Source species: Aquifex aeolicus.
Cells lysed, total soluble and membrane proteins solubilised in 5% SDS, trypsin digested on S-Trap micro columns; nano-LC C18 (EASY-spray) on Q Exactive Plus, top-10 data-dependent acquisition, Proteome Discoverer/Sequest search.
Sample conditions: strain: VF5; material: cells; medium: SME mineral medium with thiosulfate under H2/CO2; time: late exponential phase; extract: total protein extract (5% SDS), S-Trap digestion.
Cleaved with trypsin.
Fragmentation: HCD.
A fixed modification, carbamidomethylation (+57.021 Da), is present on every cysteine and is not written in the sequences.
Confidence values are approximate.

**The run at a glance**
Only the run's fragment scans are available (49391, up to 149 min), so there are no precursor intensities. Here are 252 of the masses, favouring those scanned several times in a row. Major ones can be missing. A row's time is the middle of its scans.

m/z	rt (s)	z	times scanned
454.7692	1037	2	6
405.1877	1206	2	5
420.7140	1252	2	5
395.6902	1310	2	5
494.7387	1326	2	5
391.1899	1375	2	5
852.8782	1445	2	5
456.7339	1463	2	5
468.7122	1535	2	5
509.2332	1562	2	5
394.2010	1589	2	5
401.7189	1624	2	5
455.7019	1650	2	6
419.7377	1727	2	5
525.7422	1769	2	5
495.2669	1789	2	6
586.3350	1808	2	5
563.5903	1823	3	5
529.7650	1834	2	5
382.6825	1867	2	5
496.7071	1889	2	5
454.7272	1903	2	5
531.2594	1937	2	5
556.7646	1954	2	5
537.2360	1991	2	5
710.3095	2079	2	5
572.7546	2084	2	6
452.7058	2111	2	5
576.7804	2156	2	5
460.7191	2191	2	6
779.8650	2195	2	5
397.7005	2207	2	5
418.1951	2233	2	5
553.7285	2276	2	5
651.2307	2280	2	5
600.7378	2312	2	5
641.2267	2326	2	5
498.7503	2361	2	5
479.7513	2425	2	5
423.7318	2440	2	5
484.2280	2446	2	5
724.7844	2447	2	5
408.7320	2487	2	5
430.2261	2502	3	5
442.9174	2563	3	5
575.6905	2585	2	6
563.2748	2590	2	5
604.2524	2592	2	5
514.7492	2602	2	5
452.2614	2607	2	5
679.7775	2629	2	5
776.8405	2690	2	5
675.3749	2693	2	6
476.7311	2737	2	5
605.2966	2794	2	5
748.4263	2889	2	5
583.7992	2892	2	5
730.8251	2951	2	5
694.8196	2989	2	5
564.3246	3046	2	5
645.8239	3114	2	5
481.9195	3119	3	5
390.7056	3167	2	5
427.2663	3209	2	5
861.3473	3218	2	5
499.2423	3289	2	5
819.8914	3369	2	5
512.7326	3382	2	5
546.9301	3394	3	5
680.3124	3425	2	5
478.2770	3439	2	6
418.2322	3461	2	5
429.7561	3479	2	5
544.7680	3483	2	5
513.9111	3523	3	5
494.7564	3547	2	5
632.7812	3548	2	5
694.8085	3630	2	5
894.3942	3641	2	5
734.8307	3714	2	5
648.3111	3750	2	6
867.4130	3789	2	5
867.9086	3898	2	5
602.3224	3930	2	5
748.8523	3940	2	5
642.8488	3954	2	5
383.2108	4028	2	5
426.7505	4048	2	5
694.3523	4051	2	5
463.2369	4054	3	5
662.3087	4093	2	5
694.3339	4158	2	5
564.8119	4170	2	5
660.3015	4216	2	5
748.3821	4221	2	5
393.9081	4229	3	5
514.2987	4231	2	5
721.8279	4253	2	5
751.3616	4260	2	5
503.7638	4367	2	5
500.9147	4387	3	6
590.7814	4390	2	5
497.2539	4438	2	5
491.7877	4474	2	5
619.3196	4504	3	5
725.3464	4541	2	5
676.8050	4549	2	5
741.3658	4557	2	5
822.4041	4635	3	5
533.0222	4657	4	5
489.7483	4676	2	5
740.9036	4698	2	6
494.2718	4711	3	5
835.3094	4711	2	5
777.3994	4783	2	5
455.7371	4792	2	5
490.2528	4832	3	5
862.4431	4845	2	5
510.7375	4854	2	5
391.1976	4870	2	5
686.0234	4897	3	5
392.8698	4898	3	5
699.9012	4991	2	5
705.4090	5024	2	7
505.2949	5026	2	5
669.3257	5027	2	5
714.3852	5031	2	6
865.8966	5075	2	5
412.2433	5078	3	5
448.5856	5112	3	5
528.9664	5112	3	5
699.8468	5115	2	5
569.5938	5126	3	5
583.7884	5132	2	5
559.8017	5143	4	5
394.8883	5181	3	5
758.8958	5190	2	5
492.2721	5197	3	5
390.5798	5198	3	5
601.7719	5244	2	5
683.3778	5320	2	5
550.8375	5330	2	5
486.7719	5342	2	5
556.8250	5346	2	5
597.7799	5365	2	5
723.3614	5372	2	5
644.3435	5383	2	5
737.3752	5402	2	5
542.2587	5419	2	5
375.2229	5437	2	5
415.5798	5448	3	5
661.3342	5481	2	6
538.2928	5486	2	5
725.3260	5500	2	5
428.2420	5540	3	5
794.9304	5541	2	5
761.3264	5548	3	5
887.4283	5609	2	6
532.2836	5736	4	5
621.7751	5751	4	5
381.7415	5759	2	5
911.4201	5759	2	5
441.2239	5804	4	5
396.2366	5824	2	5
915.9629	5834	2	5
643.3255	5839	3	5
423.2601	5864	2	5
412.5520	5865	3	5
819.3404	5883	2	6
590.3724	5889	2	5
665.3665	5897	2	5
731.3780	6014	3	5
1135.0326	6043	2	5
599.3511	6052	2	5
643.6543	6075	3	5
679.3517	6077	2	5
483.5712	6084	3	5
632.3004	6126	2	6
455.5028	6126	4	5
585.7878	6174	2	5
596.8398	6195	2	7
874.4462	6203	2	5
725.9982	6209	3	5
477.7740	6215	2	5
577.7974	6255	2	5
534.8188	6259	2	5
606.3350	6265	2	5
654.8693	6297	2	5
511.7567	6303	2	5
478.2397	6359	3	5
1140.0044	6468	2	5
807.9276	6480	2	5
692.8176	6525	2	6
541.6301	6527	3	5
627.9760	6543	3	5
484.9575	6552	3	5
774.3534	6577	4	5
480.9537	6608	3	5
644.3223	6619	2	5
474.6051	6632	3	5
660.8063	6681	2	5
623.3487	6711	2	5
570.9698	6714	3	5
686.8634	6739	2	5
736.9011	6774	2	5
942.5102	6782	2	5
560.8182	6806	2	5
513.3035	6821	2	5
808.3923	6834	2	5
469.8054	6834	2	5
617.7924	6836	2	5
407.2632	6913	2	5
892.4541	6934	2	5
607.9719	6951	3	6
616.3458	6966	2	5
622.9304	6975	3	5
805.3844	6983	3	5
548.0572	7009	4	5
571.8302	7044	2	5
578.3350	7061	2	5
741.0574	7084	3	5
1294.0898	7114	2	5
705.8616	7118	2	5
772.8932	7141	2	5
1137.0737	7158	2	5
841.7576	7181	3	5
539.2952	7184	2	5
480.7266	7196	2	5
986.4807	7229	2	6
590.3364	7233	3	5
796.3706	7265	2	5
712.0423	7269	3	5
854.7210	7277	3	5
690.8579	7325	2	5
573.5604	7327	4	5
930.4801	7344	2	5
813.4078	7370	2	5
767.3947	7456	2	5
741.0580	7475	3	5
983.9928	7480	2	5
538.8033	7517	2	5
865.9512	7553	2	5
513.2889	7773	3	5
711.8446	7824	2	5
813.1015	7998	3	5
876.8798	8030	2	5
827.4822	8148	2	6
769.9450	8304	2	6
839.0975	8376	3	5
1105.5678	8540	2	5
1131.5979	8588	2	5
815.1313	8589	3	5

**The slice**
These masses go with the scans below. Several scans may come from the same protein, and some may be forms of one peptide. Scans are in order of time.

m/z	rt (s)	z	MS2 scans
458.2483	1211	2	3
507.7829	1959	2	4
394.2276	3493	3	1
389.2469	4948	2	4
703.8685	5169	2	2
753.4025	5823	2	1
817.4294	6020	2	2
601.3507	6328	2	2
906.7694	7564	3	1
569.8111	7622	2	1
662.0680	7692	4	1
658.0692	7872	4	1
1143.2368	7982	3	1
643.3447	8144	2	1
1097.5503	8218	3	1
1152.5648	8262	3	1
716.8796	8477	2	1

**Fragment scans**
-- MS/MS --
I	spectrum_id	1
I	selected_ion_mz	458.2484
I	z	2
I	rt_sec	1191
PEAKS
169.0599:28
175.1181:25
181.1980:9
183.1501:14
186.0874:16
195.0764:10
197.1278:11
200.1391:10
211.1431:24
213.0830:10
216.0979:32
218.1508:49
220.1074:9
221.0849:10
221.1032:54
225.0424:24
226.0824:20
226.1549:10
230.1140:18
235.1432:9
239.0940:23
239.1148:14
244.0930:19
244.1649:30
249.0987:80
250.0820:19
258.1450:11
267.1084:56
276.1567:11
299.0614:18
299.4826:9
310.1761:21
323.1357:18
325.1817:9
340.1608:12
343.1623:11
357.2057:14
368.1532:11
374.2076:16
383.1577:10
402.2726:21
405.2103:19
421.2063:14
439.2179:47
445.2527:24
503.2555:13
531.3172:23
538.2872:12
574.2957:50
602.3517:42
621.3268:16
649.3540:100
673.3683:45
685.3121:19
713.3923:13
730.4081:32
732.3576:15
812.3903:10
Ions assigned: 218.1508 -> y2 +AK, 402.2726 -> y4 +AI, 531.3172 -> y5 +E, 602.3517 -> y6 +A, 730.4081 -> y7 +Q, 186.0874 -> b2 +AN, 200.1391 -> y2-H2O, 713.3923 -> y7-NH3, 169.0599 -> b2-NH3, 368.1532 -> b4-NH3
First choice: ANQAEAIAK
ID confidence: high, 99%
Alternative assignments: n/a
Source protein: Histidinol dehydrogenase (hisD, O66976)

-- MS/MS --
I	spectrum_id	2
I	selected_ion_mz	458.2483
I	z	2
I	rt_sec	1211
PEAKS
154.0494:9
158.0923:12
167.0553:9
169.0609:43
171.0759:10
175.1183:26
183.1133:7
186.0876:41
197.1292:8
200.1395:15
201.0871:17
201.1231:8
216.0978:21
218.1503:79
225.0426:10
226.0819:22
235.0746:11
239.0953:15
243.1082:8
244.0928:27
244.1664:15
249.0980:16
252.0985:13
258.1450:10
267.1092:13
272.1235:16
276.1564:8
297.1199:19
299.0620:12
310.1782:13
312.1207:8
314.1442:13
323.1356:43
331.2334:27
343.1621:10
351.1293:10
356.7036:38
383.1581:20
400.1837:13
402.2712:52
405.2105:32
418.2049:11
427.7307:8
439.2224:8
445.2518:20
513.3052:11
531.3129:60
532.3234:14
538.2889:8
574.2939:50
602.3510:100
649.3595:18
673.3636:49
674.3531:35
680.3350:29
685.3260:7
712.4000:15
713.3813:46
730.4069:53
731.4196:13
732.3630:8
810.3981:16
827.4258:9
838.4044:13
Same precursor as scan 1 and at about the same time. Shared peaks include that scan's b2, y2, y4, y5, y6 and y7.
Ions assigned: 218.1503 -> y2 +AK, 331.2334 -> y3 +I, 402.2712 -> y4 +A, 531.3129 -> y5 +E, 602.3510 -> y6 +A, 730.4069 -> y7 +Q, 186.0876 -> b2 +AN, 314.1442 -> b3 +Q, 200.1395 -> y2-H2O, 201.1231 -> y2-NH3, 513.3052 -> y5-H2O, 712.4000 -> y7-H2O, 713.3813 -> y7-NH3, 356.7036 -> y7-H2O++, 827.4258 -> y8-NH3, 169.0609 -> b2-NH3, 297.1199 -> b3-NH3, 680.3350 -> b7-H2O, 158.0923 -> a2, 201.0871 -> int(AE), 243.1082 -> int(NQ), 272.1235 -> int(AEA), 400.1837 -> int(QAEA)
First choice: ANQAEAIAK
ID confidence: high, 99%
Alternative assignments: n/a
Source protein: Histidinol dehydrogenase (hisD, O66976)

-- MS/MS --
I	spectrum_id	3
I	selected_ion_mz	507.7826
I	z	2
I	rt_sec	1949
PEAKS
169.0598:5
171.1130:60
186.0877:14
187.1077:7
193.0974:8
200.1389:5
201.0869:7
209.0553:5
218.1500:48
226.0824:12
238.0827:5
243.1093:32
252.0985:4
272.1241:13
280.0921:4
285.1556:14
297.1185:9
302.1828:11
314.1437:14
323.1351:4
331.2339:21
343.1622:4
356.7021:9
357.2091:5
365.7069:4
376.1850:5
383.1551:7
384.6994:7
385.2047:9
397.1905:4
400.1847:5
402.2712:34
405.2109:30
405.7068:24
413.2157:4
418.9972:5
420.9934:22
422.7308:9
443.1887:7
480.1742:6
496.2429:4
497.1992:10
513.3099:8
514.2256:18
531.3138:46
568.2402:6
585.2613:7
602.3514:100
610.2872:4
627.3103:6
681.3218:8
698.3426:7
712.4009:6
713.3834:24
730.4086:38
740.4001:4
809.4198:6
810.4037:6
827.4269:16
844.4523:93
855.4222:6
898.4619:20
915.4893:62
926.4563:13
Relative to scan 1, the neutral mass is about 99.07 Da heavier. The peaks in common include scan 1's y2, y4, y5, y6 and y7. Shifted by that mass: that scan's b2 to 285.1556 (b3 here).
Ions assigned: 218.1500 -> y2 +AK, 331.2339 -> y3 +I, 402.2712 -> y4 +A, 531.3138 -> y5 +E, 602.3514 -> y6 +A, 730.4086 -> y7 +Q, 365.7069 -> y7++, 844.4523 -> y8 +N, 422.7308 -> y8++, 915.4893 -> y9 +A, 171.1130 -> b2 +VA, 285.1556 -> b3 +N, 413.2157 -> b4 +Q, 200.1389 -> y2-H2O, 712.4009 -> y7-H2O, 713.3834 -> y7-NH3, 356.7021 -> y7-H2O++, 827.4269 -> y8-NH3, 898.4619 -> y9-NH3, 186.0877 -> int(AN), 201.0869 -> int(AE), 243.1093 -> int(NQ), 272.1241 -> int(AEA), 314.1437 -> int(ANQ), 400.1847 -> int(QAEA), 443.1887 -> int(NQAE)
First choice: VANQAEAIAK
ID confidence: high, 99%
Alternative assignments: n/a
Source protein: Histidinol dehydrogenase (hisD, O66976)

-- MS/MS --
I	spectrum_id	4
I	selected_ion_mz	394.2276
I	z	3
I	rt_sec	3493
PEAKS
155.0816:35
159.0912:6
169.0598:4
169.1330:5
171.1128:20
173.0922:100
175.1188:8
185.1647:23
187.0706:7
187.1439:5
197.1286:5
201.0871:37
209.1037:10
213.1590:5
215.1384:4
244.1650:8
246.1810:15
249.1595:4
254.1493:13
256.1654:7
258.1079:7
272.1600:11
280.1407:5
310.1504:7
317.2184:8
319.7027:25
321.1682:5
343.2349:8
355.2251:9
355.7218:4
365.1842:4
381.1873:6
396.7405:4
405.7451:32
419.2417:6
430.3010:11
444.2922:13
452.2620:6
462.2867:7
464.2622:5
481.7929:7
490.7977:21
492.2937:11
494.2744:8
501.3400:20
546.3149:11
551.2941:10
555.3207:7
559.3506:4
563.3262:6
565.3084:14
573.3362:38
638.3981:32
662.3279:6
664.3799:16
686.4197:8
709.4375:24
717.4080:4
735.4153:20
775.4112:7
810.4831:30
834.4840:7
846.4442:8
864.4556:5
Ions assigned: 246.1810 -> y2 +VK, 317.2184 -> y3 +A, 430.3010 -> y4 +L, 501.3400 -> y5 +A, 638.3981 -> y6 +H, 319.7027 -> y6++, 709.4375 -> y7 +A, 355.2251 -> y7++, 810.4831 -> y8 +T, 405.7451 -> y8++, 462.2867 -> y9++ +L, 490.7977 -> y10++ +G, 555.3207 -> y11++ +E, 201.0871 -> b2 +AE, 258.1079 -> b3 +G, 864.4556 -> b9, 396.7405 -> y8-H2O++, 481.7929 -> y10-H2O++, 546.3149 -> y11-H2O++, 662.3279 -> b7-H2O, 846.4442 -> b9-H2O, 173.0922 -> a2, 169.0598 -> int(EG-H2O), 171.1128 -> int(GL), 187.0706 -> int(EG), 187.1439 -> int(LT-CO), 197.1286 -> int(LT-H2O), 209.1037 -> int(AH), 215.1384 -> int(LT), 254.1493 -> int(GLT-H2O), 256.1654 -> int(ALA), 272.1600 -> int(GLT), 280.1407 -> int(AHA), 310.1504 -> int(TAH), 381.1873 -> int(TAHA)
First choice: AEGLTAHALAVK
ID confidence: high, 99%
Alternative assignments: n/a
Source protein: Histidinol dehydrogenase (hisD, O66976)

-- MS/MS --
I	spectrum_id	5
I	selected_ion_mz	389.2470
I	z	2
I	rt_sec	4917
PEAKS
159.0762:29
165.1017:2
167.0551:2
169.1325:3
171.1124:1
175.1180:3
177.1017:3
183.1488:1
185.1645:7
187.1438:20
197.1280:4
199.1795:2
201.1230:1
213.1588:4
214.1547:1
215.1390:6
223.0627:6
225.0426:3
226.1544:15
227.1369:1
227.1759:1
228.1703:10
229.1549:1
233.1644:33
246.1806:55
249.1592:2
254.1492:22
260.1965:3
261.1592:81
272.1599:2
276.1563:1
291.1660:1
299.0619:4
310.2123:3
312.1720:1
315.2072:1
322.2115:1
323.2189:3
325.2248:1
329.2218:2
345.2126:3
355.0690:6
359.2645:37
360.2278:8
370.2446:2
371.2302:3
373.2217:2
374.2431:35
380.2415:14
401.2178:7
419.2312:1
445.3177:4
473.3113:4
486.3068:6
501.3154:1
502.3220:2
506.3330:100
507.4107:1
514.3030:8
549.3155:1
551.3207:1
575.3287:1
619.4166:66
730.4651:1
Ions assigned: 246.1806 -> y2 +VK, 359.2645 -> y3 +L, 506.3330 -> y4 +F, 619.4166 -> y5 +I, 310.2123 -> y5++, 159.0762 -> b2 +GT, 272.1599 -> b3 +I, 419.2312 -> b4 +F, 228.1703 -> y2-H2O, 229.1549 -> y2-NH3, 254.1492 -> b3-H2O, 401.2178 -> b4-H2O, 514.3030 -> b5-H2O, 380.2415 -> p-H2O++, 185.1645 -> int(LV-CO), 187.1438 -> int(TI-CO), 197.1280 -> int(TI-H2O), 213.1588 -> int(LV), 215.1390 -> int(TI), 233.1644 -> int(IF-CO), 261.1592 -> int(IF), 360.2278 -> int(FLV), 374.2431 -> int(IFL), 473.3113 -> int(IFLV)
First choice: GTIFLVK
ID confidence: fairly high, 85%
Alternative assignments: none of these, very low, 15%
Source protein: Histidinol dehydrogenase (hisD, O66976)

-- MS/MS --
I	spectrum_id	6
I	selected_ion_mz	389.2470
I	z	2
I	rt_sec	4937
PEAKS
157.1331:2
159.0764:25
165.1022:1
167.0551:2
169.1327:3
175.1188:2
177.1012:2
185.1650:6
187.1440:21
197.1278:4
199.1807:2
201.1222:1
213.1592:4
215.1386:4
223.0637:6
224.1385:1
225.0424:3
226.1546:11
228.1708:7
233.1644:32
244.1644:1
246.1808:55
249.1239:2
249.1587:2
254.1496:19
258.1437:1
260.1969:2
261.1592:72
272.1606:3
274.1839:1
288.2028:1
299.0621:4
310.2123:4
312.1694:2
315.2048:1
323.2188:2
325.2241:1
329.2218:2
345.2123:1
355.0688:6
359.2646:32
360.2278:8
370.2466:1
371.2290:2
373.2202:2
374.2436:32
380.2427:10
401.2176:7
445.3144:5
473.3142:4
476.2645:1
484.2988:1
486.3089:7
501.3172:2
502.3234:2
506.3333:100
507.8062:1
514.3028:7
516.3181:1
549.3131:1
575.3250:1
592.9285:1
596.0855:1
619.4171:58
Same precursor as scan 5 and at about the same time. Shared peaks include scan 5's b2, b3, y2, y3, y4, y5 and y5++.
Ions assigned: 246.1808 -> y2 +VK, 359.2646 -> y3 +L, 506.3333 -> y4 +F, 619.4171 -> y5 +I, 310.2123 -> y5++, 159.0764 -> b2 +GT, 272.1606 -> b3 +I, 228.1708 -> y2-H2O, 254.1496 -> b3-H2O, 401.2176 -> b4-H2O, 514.3028 -> b5-H2O, 244.1644 -> a3, 380.2427 -> p-H2O++, 185.1650 -> int(LV-CO), 187.1440 -> int(TI-CO), 197.1278 -> int(TI-H2O), 213.1592 -> int(LV), 215.1386 -> int(TI), 233.1644 -> int(IF-CO), 261.1592 -> int(IF), 360.2278 -> int(FLV), 374.2436 -> int(IFL), 473.3142 -> int(IFLV)
First choice: GTIFLVK
ID confidence: fairly high, 85%
Alternative assignments: none of these, very low, 15%
Source protein: Histidinol dehydrogenase (hisD, O66976)

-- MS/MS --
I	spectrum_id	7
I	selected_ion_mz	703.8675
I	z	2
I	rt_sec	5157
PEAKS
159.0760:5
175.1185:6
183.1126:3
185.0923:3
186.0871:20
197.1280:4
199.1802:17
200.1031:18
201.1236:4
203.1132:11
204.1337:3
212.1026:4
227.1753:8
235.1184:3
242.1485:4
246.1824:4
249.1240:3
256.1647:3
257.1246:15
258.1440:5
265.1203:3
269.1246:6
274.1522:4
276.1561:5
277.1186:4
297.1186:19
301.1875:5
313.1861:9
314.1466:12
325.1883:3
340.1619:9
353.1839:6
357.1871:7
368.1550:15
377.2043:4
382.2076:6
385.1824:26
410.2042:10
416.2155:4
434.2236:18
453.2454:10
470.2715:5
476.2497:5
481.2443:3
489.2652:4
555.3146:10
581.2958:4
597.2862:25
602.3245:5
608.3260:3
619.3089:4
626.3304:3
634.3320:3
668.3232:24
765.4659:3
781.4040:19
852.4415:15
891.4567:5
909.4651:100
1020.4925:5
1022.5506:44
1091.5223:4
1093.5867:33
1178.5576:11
Ions assigned: 276.1561 -> y2 +EK, 377.2043 -> y3 +T, 434.2236 -> y4 +G, 597.2862 -> y5 +Y, 668.3232 -> y6 +A, 781.4040 -> y7 +L, 852.4415 -> y8 +A, 909.4651 -> y9 +G, 1022.5506 -> y10 +I, 1093.5867 -> y11 +A, 186.0871 -> b3 +GGA, 314.1466 -> b4 +Q, 385.1824 -> b5 +A, 626.3304 -> b8 +IGA, 258.1440 -> y2-H2O, 416.2155 -> y4-H2O, 891.4567 -> y9-H2O, 602.3245 -> y12-H2O++, 297.1186 -> b4-NH3, 368.1550 -> b5-NH3, 481.2443 -> b6-NH3, 357.1871 -> a5, 159.0760 -> int(GT), 200.1031 -> int(AQ), 242.1485 -> int(AIG), 256.1647 -> int(ALA), 257.1246 -> int(GAQ), 313.1861 -> int(QAI)
First choice: GGAQAIGALAYGTEK
ID confidence: high, 99%
Alternative assignments: n/a
Source protein: Histidinol dehydrogenase (hisD, O66976)

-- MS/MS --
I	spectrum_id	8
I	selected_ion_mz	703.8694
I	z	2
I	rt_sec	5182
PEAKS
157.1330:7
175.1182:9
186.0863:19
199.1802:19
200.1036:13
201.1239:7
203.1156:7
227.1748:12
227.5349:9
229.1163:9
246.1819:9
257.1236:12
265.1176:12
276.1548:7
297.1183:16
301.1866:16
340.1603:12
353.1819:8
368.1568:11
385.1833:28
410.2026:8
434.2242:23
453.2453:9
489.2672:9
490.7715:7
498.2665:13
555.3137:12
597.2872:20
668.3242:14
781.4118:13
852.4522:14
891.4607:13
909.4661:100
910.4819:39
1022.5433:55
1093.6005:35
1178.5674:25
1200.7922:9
The same precursor as scan 7 and at about the same time. The peaks in common include scan 7's y2, y4, y5, y6, y7, y8, y9 and y10.
Ions assigned: 276.1548 -> y2 +EK, 434.2242 -> y4 +GT, 597.2872 -> y5 +Y, 668.3242 -> y6 +A, 781.4118 -> y7 +L, 852.4522 -> y8 +A, 909.4661 -> y9 +G, 1022.5433 -> y10 +I, 186.0863 -> b3 +GGA, 385.1833 -> b5 +QA, 498.2665 -> b6 +I, 891.4607 -> y9-H2O, 297.1183 -> b4-NH3, 368.1568 -> b5-NH3, 200.1036 -> int(AQ), 257.1236 -> int(GAQ)
First choice: GGAQAIGALAYGTEK
ID confidence: high, 99%
Alternative assignments: n/a
Source protein: Histidinol dehydrogenase (hisD, O66976)

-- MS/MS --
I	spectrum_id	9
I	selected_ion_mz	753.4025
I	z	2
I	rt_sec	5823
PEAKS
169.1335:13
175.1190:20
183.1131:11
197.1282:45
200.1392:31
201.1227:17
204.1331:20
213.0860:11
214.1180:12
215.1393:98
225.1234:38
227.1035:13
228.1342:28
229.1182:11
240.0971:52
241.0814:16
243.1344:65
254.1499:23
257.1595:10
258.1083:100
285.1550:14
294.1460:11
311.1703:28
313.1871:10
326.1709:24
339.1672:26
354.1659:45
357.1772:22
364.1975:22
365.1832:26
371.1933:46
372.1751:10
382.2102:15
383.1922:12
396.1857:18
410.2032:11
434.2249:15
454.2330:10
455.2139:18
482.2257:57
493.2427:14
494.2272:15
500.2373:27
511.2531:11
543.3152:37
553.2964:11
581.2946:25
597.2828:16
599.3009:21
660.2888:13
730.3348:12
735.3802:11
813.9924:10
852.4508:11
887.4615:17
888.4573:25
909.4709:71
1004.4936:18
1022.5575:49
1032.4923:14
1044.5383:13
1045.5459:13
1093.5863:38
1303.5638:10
Compared with scan 8, the neutral mass is about 99.07 Da heavier. Shared peaks include that scan's y4, y5, y8, y9 and y10. Moved by the same mass: scan 8's b3 to 285.1550 (b4 here).
Ions assigned: 434.2249 -> y4, 597.2828 -> y5 +Y, 852.4508 -> y8 +ALA, 909.4709 -> y9 +G, 1022.5575 -> y10 +I, 1093.5863 -> y11 +A, 214.1180 -> b3 +VGG, 285.1550 -> b4 +A, 396.1857 -> b5-NH3, 257.1595 -> a4
First choice: VGGAQAIGALAYGTEK
ID confidence: high, 99%
Alternative assignments: n/a
Source protein: Histidinol dehydrogenase (hisD, O66976)

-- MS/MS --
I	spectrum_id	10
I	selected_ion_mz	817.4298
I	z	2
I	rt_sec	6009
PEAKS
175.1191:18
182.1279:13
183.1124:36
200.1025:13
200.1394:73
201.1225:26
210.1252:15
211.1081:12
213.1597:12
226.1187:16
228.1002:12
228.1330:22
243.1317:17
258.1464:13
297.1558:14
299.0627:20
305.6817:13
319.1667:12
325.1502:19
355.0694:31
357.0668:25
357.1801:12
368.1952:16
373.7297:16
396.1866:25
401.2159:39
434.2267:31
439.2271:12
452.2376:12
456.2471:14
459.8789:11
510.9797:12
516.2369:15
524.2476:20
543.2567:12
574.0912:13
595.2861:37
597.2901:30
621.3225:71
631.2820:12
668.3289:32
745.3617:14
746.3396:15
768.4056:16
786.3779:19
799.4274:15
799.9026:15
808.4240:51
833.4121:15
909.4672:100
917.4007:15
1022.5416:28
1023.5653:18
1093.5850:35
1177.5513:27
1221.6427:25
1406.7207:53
Relative to scan 9, the neutral mass is about 128.05 Da heavier. The peaks in common include scan 9's y4, y5, y9, y10 and y11.
Ions assigned: 434.2267 -> y4, 597.2901 -> y5 +Y, 668.3289 -> y6 +A, 909.4672 -> y9 +GAL, 1022.5416 -> y10 +I, 1093.5850 -> y11 +A, 1221.6427 -> y12 +Q, 1406.7207 -> y15 +GGA, 228.1330 -> b2 +QV, 258.1464 -> y2-H2O, 210.1252 -> b2-H2O, 211.1081 -> b2-NH3, 325.1502 -> b4-NH3, 396.1866 -> b5-NH3, 524.2476 -> b6-NH3, 595.2861 -> b7-NH3, 200.1394 -> a2, 808.4240 -> p-H2O++, 200.1025 -> int(AQ)
First choice: QVGGAQAIGALAYGTEK
ID confidence: high, 99%
Alternative assignments: n/a
Source protein: Histidinol dehydrogenase (hisD, O66976)

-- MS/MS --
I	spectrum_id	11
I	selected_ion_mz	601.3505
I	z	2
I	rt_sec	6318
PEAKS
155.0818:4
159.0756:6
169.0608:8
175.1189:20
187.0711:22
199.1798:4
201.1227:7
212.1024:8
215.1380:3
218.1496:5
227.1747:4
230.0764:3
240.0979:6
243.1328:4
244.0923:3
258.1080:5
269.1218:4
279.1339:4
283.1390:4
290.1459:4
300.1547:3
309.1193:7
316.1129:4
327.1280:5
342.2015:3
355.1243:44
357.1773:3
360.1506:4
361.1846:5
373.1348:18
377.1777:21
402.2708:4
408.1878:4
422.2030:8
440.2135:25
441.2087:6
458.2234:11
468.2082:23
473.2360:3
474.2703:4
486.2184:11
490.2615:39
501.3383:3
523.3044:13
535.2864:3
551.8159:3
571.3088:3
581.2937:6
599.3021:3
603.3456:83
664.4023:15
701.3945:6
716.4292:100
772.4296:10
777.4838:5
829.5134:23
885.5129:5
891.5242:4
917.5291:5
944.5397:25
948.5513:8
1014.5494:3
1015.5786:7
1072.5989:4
Ions assigned: 218.1496 -> y2 +AK, 402.2708 -> y4 +AL, 501.3383 -> y5 +V, 664.4023 -> y6 +Y, 777.4838 -> y7 +I, 891.5242 -> y8 +N, 948.5513 -> y9 +G, 523.3044 -> y10++ +P, 551.8159 -> y11++ +G, 201.1227 -> y2-NH3, 408.1878 -> b5-NH3
First choice: VGPGNIYVALAK
ID confidence: fairly high, 90%
Alternative assignments: n/a
Source protein: Histidinol dehydrogenase (hisD, O66976)

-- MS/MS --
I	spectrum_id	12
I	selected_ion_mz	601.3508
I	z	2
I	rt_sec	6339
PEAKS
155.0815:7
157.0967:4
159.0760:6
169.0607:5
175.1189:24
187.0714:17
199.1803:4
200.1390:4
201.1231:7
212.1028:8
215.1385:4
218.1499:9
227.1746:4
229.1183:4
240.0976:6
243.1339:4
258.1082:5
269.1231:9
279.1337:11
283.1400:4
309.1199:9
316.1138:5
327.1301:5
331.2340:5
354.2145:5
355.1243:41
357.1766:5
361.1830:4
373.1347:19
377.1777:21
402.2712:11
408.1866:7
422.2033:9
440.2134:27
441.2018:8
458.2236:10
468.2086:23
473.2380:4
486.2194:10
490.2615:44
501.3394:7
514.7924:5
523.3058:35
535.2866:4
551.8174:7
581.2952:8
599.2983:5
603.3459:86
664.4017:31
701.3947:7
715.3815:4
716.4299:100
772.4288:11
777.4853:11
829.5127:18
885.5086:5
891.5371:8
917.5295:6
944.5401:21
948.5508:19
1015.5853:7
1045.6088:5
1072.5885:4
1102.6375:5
The same precursor as scan 11 and at about the same time. Recurring here: that scan's y4, y5, y6, y7, y8, y9, y10++ and y11++.
Ions assigned: 218.1499 -> y2 +AK, 331.2340 -> y3 +L, 402.2712 -> y4 +A, 501.3394 -> y5 +V, 664.4017 -> y6 +Y, 777.4853 -> y7 +I, 891.5371 -> y8 +N, 948.5508 -> y9 +G, 1045.6088 -> y10 +P, 523.3058 -> y10++, 1102.6375 -> y11 +G, 551.8174 -> y11++, 157.0967 -> b2 +VG, 200.1390 -> y2-H2O, 201.1231 -> y2-NH3, 514.7924 -> y10-NH3++, 408.1866 -> b5-NH3, 212.1028 -> int(GPG), 269.1231 -> int(PGN)
First choice: VGPGNIYVALAK
ID confidence: high, 99%
Alternative assignments: n/a
Source protein: Histidinol dehydrogenase (hisD, O66976)

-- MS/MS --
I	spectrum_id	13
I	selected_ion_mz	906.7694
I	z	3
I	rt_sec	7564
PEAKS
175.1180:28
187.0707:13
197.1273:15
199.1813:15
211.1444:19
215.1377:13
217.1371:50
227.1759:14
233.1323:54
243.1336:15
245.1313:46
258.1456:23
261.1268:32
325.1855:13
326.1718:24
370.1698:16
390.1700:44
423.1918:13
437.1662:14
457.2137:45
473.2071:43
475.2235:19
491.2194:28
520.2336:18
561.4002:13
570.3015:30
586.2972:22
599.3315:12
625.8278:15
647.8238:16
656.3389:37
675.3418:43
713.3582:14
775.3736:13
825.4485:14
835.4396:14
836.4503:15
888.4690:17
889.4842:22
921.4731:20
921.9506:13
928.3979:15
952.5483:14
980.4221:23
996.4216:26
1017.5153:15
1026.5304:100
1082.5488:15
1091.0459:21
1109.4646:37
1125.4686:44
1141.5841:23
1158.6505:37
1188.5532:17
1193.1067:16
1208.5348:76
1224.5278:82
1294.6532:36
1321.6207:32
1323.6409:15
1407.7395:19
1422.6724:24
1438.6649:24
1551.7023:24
Ions assigned: 175.1180 -> y1 +R, 675.3418 -> y7, 889.4842 -> y9 +TL, 1026.5304 -> y10 +H, 1294.6532 -> y13 +GPN, 647.8238 -> y13++, 1407.7395 -> y14 +L, 835.4396 -> y16++ +YV, 921.4731 -> y18++ +GD, 1091.0459 -> y21++ +EPL, 1141.5841 -> y22++ +T, 437.1662 -> b4, 1017.5153 -> y20-H2O++, 1082.5488 -> y21-NH3++
First choice: GDYTTEPLGDYVLGPNHTLPTGGSTR
ID confidence: fairly high, 90%
Alternative assignments: n/a
Source protein: Histidinol dehydrogenase (hisD, O66976)

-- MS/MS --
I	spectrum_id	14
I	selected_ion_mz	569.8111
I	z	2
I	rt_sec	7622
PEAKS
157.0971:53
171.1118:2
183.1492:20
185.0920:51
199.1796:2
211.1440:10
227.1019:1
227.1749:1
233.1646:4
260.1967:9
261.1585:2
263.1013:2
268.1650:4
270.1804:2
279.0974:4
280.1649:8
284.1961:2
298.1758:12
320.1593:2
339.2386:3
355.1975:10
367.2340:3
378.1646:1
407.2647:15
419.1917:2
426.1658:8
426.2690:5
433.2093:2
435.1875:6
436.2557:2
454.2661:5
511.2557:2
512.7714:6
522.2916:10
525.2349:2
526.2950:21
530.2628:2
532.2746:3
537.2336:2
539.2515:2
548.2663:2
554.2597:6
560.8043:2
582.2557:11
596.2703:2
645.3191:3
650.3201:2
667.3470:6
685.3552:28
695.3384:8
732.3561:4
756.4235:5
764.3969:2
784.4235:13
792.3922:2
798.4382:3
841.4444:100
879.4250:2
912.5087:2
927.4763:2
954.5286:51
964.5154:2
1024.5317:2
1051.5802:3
Ions assigned: 260.1967 -> y2 +IK, 407.2647 -> y3 +F, 522.2916 -> y4 +D, 685.3552 -> y5 +Y, 784.4235 -> y6 +V, 841.4444 -> y7 +G, 954.5286 -> y8 +L, 1051.5802 -> y9 +P, 526.2950 -> y9++, 185.0920 -> b2 +SP, 298.1758 -> b3 +L, 355.1975 -> b4 +G, 454.2661 -> b5 +V, 732.3561 -> b7 +YD, 879.4250 -> b8 +F, 667.3470 -> y5-H2O, 280.1649 -> b3-H2O, 436.2557 -> b5-H2O, 157.0971 -> a2, 270.1804 -> a3, 426.2690 -> a5, 560.8043 -> p-H2O++, 171.1118 -> int(LG), 183.1492 -> int(PL-CO), 211.1440 -> int(PL), 233.1646 -> int(FI-CO), 261.1585 -> int(FI), 263.1013 -> int(DF), 268.1650 -> int(PLG), 279.0974 -> int(YD), 320.1593 -> int(GVY), 367.2340 -> int(PLGV), 378.1646 -> int(VYD), 426.1658 -> int(YDF), 435.1875 -> int(GVYD), 525.2349 -> int(VYDF), 539.2515 -> int(YDFI), 645.3191 -> int(PLGVYD)
First choice: SPLGVYDFIK
ID confidence: high, 99%
Alternative assignments: n/a
Source protein: Histidinol dehydrogenase (hisD, O66976)

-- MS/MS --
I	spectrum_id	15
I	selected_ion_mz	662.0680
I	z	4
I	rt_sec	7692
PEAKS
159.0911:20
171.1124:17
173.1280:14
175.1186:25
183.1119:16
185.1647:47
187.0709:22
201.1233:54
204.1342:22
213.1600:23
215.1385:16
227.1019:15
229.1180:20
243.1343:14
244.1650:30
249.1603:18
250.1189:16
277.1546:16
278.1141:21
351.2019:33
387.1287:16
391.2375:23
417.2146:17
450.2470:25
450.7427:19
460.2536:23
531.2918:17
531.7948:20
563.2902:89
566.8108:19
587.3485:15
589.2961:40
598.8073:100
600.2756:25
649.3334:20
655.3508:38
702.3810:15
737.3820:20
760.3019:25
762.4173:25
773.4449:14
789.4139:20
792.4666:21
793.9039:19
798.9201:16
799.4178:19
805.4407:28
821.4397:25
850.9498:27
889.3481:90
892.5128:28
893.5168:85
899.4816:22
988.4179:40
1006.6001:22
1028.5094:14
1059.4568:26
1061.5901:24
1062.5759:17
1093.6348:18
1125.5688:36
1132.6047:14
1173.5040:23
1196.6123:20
Ions assigned: 175.1186 -> y1 +R, 649.3334 -> y5, 762.4173 -> y6 +L, 899.4816 -> y7 +H, 450.2470 -> y7++, 1028.5094 -> y8 +E, 1125.5688 -> y9 +P, 563.2902 -> y9++, 1196.6123 -> y10 +A, 598.8073 -> y10++, 655.3508 -> y11++ +I, 793.9039 -> y13++ +NY, 229.1180 -> b2 +DL, 600.2756 -> b5 +YHA, 760.3019 -> b6 +C, 889.3481 -> b7 +E, 988.4179 -> b8 +V, 1059.4568 -> b9 +A, 1173.5040 -> b10 +N, 531.2918 -> y9-CH4SO++, 1132.6047 -> y10-CH4SO, 566.8108 -> y10-CH4SO++, 201.1233 -> a2, 171.1124 -> int(VA), 215.1385 -> int(LE-CO), 227.1019 -> int(PE), 243.1343 -> int(LE), 249.1603 -> int(LY-CO), 250.1189 -> int(NY-CO), 277.1546 -> int(LY), 278.1141 -> int(NY), 531.7948 -> y9-CH4SO++ isotope
First choice: DLYHACEVANYIAPEHLEVM[+15.9949]VR
ID confidence: high, 99%
Alternative assignments: n/a
Source protein: Histidinol dehydrogenase (hisD, O66976)

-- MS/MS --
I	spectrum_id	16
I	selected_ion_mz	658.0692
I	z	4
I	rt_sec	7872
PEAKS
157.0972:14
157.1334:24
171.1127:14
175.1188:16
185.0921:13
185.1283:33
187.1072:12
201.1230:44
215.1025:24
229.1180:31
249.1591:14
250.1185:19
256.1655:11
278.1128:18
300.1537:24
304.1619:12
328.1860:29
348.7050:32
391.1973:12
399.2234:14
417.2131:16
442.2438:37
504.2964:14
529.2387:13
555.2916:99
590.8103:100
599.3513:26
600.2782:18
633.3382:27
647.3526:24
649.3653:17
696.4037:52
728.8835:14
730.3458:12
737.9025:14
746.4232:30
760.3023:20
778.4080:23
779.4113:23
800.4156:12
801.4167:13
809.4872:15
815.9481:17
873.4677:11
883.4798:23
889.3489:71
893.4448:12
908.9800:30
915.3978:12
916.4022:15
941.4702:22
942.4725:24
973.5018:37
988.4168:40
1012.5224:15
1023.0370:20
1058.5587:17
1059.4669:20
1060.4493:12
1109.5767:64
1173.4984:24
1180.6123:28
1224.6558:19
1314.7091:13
Compared with scan 15, the neutral mass is about 16.00 Da lighter. Recurring here: scan 15's b2, b5, b6, b7, b8, b10 and y1. Shifted by that mass, divided by the ion's charge: scan 15's y5 to 633.3382, y6 to 746.4232, y7 to 883.4798, y7++ to 442.2438, y8 to 1012.5224.
Ions assigned: 175.1188 -> y1 +R, 504.2964 -> y4 +VMV, 633.3382 -> y5 +E, 746.4232 -> y6 +L, 883.4798 -> y7 +H, 442.2438 -> y7++, 1012.5224 -> y8 +E, 1109.5767 -> y9 +P, 555.2916 -> y9++, 1180.6123 -> y10 +A, 590.8103 -> y10++, 647.3526 -> y11++ +I, 728.8835 -> y12++ +Y, 229.1180 -> b2 +DL, 529.2387 -> b4 +YH, 600.2782 -> b5 +A, 760.3023 -> b6 +C, 889.3489 -> b7 +E, 988.4168 -> b8 +V, 1173.4984 -> b10 +AN, 201.1230 -> a2, 157.1334 -> int(IA-CO), 171.1127 -> int(VA), 185.1283 -> int(IA), 250.1185 -> int(NY-CO), 278.1128 -> int(NY), 300.1537 -> int(EVA), 391.1973 -> int(NYI)
First choice: DLYHACEVANYIAPEHLEVMVR
ID confidence: high, 99%
Alternative assignments: n/a
Source protein: Histidinol dehydrogenase (hisD, O66976)
Apparently also in the isolation window: VDLALAVEADGVHIGKDDLPPEVVR [z=4] - 215.1025 -> b2, 328.1860 -> b3, 399.2234 -> b4, 599.3513 -> y5, 696.4037 -> y6, 809.4872 -> y7, 1224.6558 -> y11

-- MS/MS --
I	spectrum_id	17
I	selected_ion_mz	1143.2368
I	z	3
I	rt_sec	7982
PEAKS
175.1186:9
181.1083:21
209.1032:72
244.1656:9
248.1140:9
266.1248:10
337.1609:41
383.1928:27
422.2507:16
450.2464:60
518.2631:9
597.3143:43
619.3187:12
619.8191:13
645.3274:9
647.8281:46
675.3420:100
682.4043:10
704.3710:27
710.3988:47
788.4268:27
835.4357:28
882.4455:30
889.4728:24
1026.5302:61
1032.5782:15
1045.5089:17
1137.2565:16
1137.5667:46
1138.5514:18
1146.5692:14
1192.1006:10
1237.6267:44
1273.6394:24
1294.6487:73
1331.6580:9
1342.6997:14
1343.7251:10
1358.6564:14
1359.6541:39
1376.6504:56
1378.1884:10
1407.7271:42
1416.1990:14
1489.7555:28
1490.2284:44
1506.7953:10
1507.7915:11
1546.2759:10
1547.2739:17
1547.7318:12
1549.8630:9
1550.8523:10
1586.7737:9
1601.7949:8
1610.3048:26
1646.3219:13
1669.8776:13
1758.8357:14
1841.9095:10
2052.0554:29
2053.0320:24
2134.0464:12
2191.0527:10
Compared with scan 13, the neutral mass is about 709.40 Da heavier. Shared peaks include that scan's y1, y7, y9, y10, y13, y13++, y14 and y16++. Moved by the same mass: that scan's b4 to 1146.5692 (b11 here).
Ions assigned: 175.1186 -> y1 +R, 675.3420 -> y7, 788.4268 -> y8 +L, 889.4728 -> y9 +T, 1026.5302 -> y10 +H, 1237.6267 -> y12 +PN, 619.3187 -> y12++, 1294.6487 -> y13 +G, 647.8281 -> y13++, 1407.7271 -> y14 +L, 704.3710 -> y14++, 1506.7953 -> y15 +V, 1669.8776 -> y16 +Y, 835.4357 -> y16++, 1841.9095 -> y18 +GD, 2052.0554 -> y20 +PL, 1192.1006 -> y23++ +TTE, 1273.6394 -> y24++ +Y, 1359.6541 -> y26++ +GD, 1416.1990 -> y27++ +L, 1546.2759 -> y29++ +IF, 1610.3048 -> y31++ +GA, 209.1032 -> b2 +HA, 266.1248 -> b3 +G, 337.1609 -> b4 +A, 450.2464 -> b5 +I, 597.3143 -> b6 +F, 710.3988 -> b7 +L, 882.4455 -> b9 +GD, 1045.5089 -> b10 +Y, 1146.5692 -> b11 +T, 1376.6504 -> b13 +TE, 1586.7737 -> b15 +PL, 1758.8357 -> b17 +GD, 2134.0464 -> b20 +YVL, 2191.0527 -> b21 +G, 1601.7949 -> y31-NH3++, 248.1140 -> b3-H2O, 181.1083 -> a2, 422.2507 -> a5, 682.4043 -> a7, 1137.5667 -> p-NH3+++, 383.1928 -> int(PLGD), 645.3274 -> int(PLGDYV), 619.8191 -> y12++ isotope, 1507.7915 -> y15 isotope
First choice: HAGAIFLGDYTTEPLGDYVLGPNHTLPTGGSTR
ID confidence: high, 99%
Alternative assignments: n/a
Source protein: Histidinol dehydrogenase (hisD, O66976)

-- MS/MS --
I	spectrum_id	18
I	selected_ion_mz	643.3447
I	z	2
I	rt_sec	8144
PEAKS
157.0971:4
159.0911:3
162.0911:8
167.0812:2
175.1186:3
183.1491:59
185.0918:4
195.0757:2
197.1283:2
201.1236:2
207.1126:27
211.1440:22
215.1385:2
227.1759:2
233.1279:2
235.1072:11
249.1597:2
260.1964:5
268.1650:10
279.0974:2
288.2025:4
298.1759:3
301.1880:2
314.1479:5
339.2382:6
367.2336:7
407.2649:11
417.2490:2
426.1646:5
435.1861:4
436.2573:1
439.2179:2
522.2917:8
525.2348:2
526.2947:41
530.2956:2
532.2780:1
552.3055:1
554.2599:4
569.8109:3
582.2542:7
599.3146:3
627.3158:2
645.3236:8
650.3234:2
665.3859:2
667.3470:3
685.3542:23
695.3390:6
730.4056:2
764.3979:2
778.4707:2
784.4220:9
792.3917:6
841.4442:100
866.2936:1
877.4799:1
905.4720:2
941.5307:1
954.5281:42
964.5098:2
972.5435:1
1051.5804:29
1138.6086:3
Against scan 14, the neutral mass is about 147.07 Da heavier. The peaks in common include that scan's y3, y4, y5, y6, y7, y8, y9 and y9++.
Ions assigned: 260.1964 -> y2 +IK, 407.2649 -> y3 +F, 522.2917 -> y4 +D, 685.3542 -> y5 +Y, 784.4220 -> y6 +V, 841.4442 -> y7 +G, 954.5281 -> y8 +L, 1051.5804 -> y9 +P, 526.2947 -> y9++, 1138.6086 -> y10 +S, 569.8109 -> y10++, 235.1072 -> b2 +FS, 764.3979 -> b7, 667.3470 -> y5-H2O, 314.1479 -> b3-H2O, 207.1126 -> a2, 157.0971 -> int(GV), 167.0812 -> int(SP-H2O), 183.1491 -> int(PL-CO), 185.0918 -> int(SP), 211.1440 -> int(PL), 268.1650 -> int(PLG), 279.0974 -> int(YD), 298.1759 -> int(SPL), 367.2336 -> int(PLGV), 426.1646 -> int(YDF), 435.1861 -> int(GVYD), 525.2348 -> int(VYDF), 530.2956 -> int(PLGVY), 645.3236 -> int(PLGVYD)
First choice: FSPLGVYDFIK
ID confidence: high, 99%
Alternative assignments: n/a
Source protein: Histidinol dehydrogenase (hisD, O66976)

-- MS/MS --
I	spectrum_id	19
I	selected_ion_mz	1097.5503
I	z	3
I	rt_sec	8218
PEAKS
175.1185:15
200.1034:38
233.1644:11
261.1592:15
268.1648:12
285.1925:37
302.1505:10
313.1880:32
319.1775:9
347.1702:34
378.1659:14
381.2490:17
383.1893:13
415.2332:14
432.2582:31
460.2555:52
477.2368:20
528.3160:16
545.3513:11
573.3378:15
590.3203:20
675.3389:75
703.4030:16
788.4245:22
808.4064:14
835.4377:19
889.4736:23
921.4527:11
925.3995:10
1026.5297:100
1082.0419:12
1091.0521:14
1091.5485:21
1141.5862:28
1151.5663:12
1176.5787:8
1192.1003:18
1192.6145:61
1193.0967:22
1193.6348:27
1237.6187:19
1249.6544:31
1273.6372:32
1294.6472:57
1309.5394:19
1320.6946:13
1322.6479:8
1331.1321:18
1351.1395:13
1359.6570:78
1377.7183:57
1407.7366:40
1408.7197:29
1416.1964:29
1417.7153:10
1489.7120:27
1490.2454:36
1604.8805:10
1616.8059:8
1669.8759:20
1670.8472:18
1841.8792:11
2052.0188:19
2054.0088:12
Against scan 17, this peptide measures about 137.06 Da lighter. Shared peaks include scan 17's y16, y16++, y18, y20, y23++, y24++, y26++ and y27++. Shifted by that mass: that scan's b4 to 200.1034 (b3 here), b5 to 313.1880 (b4 here), b6 to 460.2555 (b5 here), b7 to 573.3378 (b6 here), b21 to 2054.0088 (b20 here).
Ions assigned: 175.1185 -> y1 +R, 477.2368 -> y5, 675.3389 -> y7 +PT, 788.4245 -> y8 +L, 889.4736 -> y9 +T, 1026.5297 -> y10 +H, 1237.6187 -> y12 +PN, 1294.6472 -> y13 +G, 1407.7366 -> y14 +L, 1669.8759 -> y16 +YV, 835.4377 -> y16++, 1841.8792 -> y18 +GD, 921.4527 -> y18++, 2052.0188 -> y20 +PL, 1091.0521 -> y21++ +E, 1141.5862 -> y22++ +T, 1192.1003 -> y23++ +T, 1273.6372 -> y24++ +Y, 1331.1321 -> y25++ +D, 1359.6570 -> y26++ +G, 1416.1964 -> y27++ +L, 1489.7120 -> y28++ +F, 200.1034 -> b3 +AGA, 313.1880 -> b4 +I, 460.2555 -> b5 +F, 573.3378 -> b6 +L, 2054.0088 -> b20, 1082.0419 -> y21-H2O++, 1322.6479 -> y25-NH3++, 1351.1395 -> y26-NH3++, 1193.0967 -> b23-NH3++, 285.1925 -> a4, 432.2582 -> a5, 1091.5485 -> p-H2O+++, 233.1644 -> int(IF-CO), 261.1592 -> int(IF), 268.1648 -> int(PLG), 378.1659 -> int(DYV), 383.1893 -> int(PLGD)
First choice: AGAIFLGDYTTEPLGDYVLGPNHTLPTGGSTR
ID confidence: high, 99%
Alternative assignments: n/a
Source protein: Histidinol dehydrogenase (hisD, O66976)

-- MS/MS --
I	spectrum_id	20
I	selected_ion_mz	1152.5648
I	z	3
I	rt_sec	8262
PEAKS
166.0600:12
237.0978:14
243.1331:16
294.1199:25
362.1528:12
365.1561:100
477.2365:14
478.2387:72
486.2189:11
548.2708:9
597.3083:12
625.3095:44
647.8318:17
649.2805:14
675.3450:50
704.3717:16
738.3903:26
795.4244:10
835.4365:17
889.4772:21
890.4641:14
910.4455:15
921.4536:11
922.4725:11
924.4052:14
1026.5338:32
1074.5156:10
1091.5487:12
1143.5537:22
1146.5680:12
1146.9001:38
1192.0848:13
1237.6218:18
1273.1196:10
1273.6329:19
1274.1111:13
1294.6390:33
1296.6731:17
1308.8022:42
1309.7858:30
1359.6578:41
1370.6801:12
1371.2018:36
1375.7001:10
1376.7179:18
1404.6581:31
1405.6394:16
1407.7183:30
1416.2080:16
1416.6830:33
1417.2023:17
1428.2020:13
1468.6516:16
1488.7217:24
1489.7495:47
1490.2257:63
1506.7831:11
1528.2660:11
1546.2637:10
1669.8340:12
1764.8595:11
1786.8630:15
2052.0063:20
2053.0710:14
Relative to scan 17, this peptide measures about 27.98 Da heavier. Shared peaks include that scan's y14++, y15, y16++, y23++, y24++, y26++, y27++ and y29++. Shifted by that mass: scan 17's b5 to 478.2387, b6 to 625.3095, b7 to 738.3903, b9 to 910.4455, b13 to 1404.6581.
Ions assigned: 477.2365 -> y5, 675.3450 -> y7 +PT, 889.4772 -> y9 +TL, 1026.5338 -> y10 +H, 1237.6218 -> y12 +PN, 1294.6390 -> y13 +G, 647.8318 -> y13++, 1407.7183 -> y14 +L, 704.3717 -> y14++, 1506.7831 -> y15 +V, 1669.8340 -> y16 +Y, 835.4365 -> y16++, 921.4536 -> y18++ +GD, 1192.0848 -> y23++, 1273.6329 -> y24++ +Y, 1359.6578 -> y26++ +GD, 1416.2080 -> y27++ +L, 1489.7495 -> y28++ +F, 1546.2637 -> y29++ +I, 166.0600 -> b1 +[+27.9949]-H, 237.0978 -> b2 +A, 294.1199 -> b3 +G, 365.1561 -> b4 +A, 478.2387 -> b5 +I, 625.3095 -> b6 +F, 738.3903 -> b7 +L, 795.4244 -> b8 +G, 910.4455 -> b9 +D, 1404.6581 -> b13, 1786.8630 -> b17, 1490.2257 -> b28++, 1146.5680 -> p-H2O+++, 1146.9001 -> p-NH3+++
First choice: [+27.9949]-HAGAIFLGDYTTEPLGDYVLGPNHTLPTGGSTR
ID confidence: fairly high, 85%
Alternative assignments: none of these, very low, 15%
Source protein: Histidinol dehydrogenase (hisD, O66976)

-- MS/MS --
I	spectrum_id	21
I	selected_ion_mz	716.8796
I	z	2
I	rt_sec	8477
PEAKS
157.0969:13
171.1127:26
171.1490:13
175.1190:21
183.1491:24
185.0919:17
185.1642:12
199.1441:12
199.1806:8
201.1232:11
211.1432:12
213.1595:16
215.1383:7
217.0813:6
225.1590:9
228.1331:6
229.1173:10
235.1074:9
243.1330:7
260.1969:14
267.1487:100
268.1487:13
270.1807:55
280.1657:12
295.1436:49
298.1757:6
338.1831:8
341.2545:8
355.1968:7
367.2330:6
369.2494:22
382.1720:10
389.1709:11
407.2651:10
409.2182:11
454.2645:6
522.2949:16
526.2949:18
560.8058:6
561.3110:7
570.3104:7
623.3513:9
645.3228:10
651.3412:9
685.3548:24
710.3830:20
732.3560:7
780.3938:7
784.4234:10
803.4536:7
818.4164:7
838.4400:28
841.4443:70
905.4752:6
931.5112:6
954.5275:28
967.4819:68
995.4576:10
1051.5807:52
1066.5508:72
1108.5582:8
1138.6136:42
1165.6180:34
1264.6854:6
Against scan 18, the neutral mass is about 147.07 Da heavier. Recurring here: that scan's y4, y5, y6, y7, y8, y9, y9++ and y10. Shifted by that mass: scan 18's b2 to 382.1720 (b3 here).
Ions assigned: 260.1969 -> y2 +IK, 407.2651 -> y3 +F, 522.2949 -> y4 +D, 685.3548 -> y5 +Y, 784.4234 -> y6 +V, 841.4443 -> y7 +G, 954.5275 -> y8 +L, 1051.5807 -> y9 +P, 526.2949 -> y9++, 1138.6136 -> y10 +S, 295.1436 -> b2 +FF, 382.1720 -> b3 +S, 560.8058 -> y10-H2O++, 267.1487 -> a2, 270.1807 -> int(LGV), 280.1657 -> int(SPL-H2O), 298.1757 -> int(SPL), 355.1968 -> int(SPLG), 367.2330 -> int(PLGV), 645.3228 -> int(PLGVYD), 561.3110 -> y10-H2O++ isotope
First choice: FFSPLGVYDFIK
ID confidence: high, 99%
Alternative assignments: n/a
Source protein: Histidinol dehydrogenase (hisD, O66976)

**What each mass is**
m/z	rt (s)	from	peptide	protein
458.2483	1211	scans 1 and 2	ANQAEAIAK	hisD
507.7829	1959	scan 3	VANQAEAIAK	hisD
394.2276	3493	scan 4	AEGLTAHALAVK	hisD
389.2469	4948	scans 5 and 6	GTIFLVK	hisD
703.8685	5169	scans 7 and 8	GGAQAIGALAYGTEK	hisD
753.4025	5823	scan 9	VGGAQAIGALAYGTEK	hisD
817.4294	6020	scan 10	QVGGAQAIGALAYGTEK	hisD
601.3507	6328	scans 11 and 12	VGPGNIYVALAK	hisD
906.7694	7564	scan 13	GDYTTEPLGDYVLGPNHTLPTGGSTR	hisD
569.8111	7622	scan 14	SPLGVYDFIK	hisD
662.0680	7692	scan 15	DLYHACEVANYIAPEHLEVM[+15.9949]VR	hisD
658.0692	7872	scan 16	DLYHACEVANYIAPEHLEVMVR	hisD
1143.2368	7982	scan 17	HAGAIFLGDYTTEPLGDYVLGPNHTLPTGGSTR	hisD
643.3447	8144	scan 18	FSPLGVYDFIK	hisD
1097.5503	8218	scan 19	AGAIFLGDYTTEPLGDYVLGPNHTLPTGGSTR	hisD
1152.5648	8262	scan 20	[+27.9949]-HAGAIFLGDYTTEPLGDYVLGPNHTLPTGGSTR	hisD
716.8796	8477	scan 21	FFSPLGVYDFIK	hisD

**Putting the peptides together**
- Scans 1, 2, 3, 4, 5, 6, 7, 8, 9, 10, 11, 12, 13, 14, 15, 16, 17, 18, 19, 20 and 21: 15 peptides of Histidinol dehydrogenase (hisD, O66976). These scans cover residues 182-198, 206-217, 302-330, 341-385 and 400-421 of its 426 residues.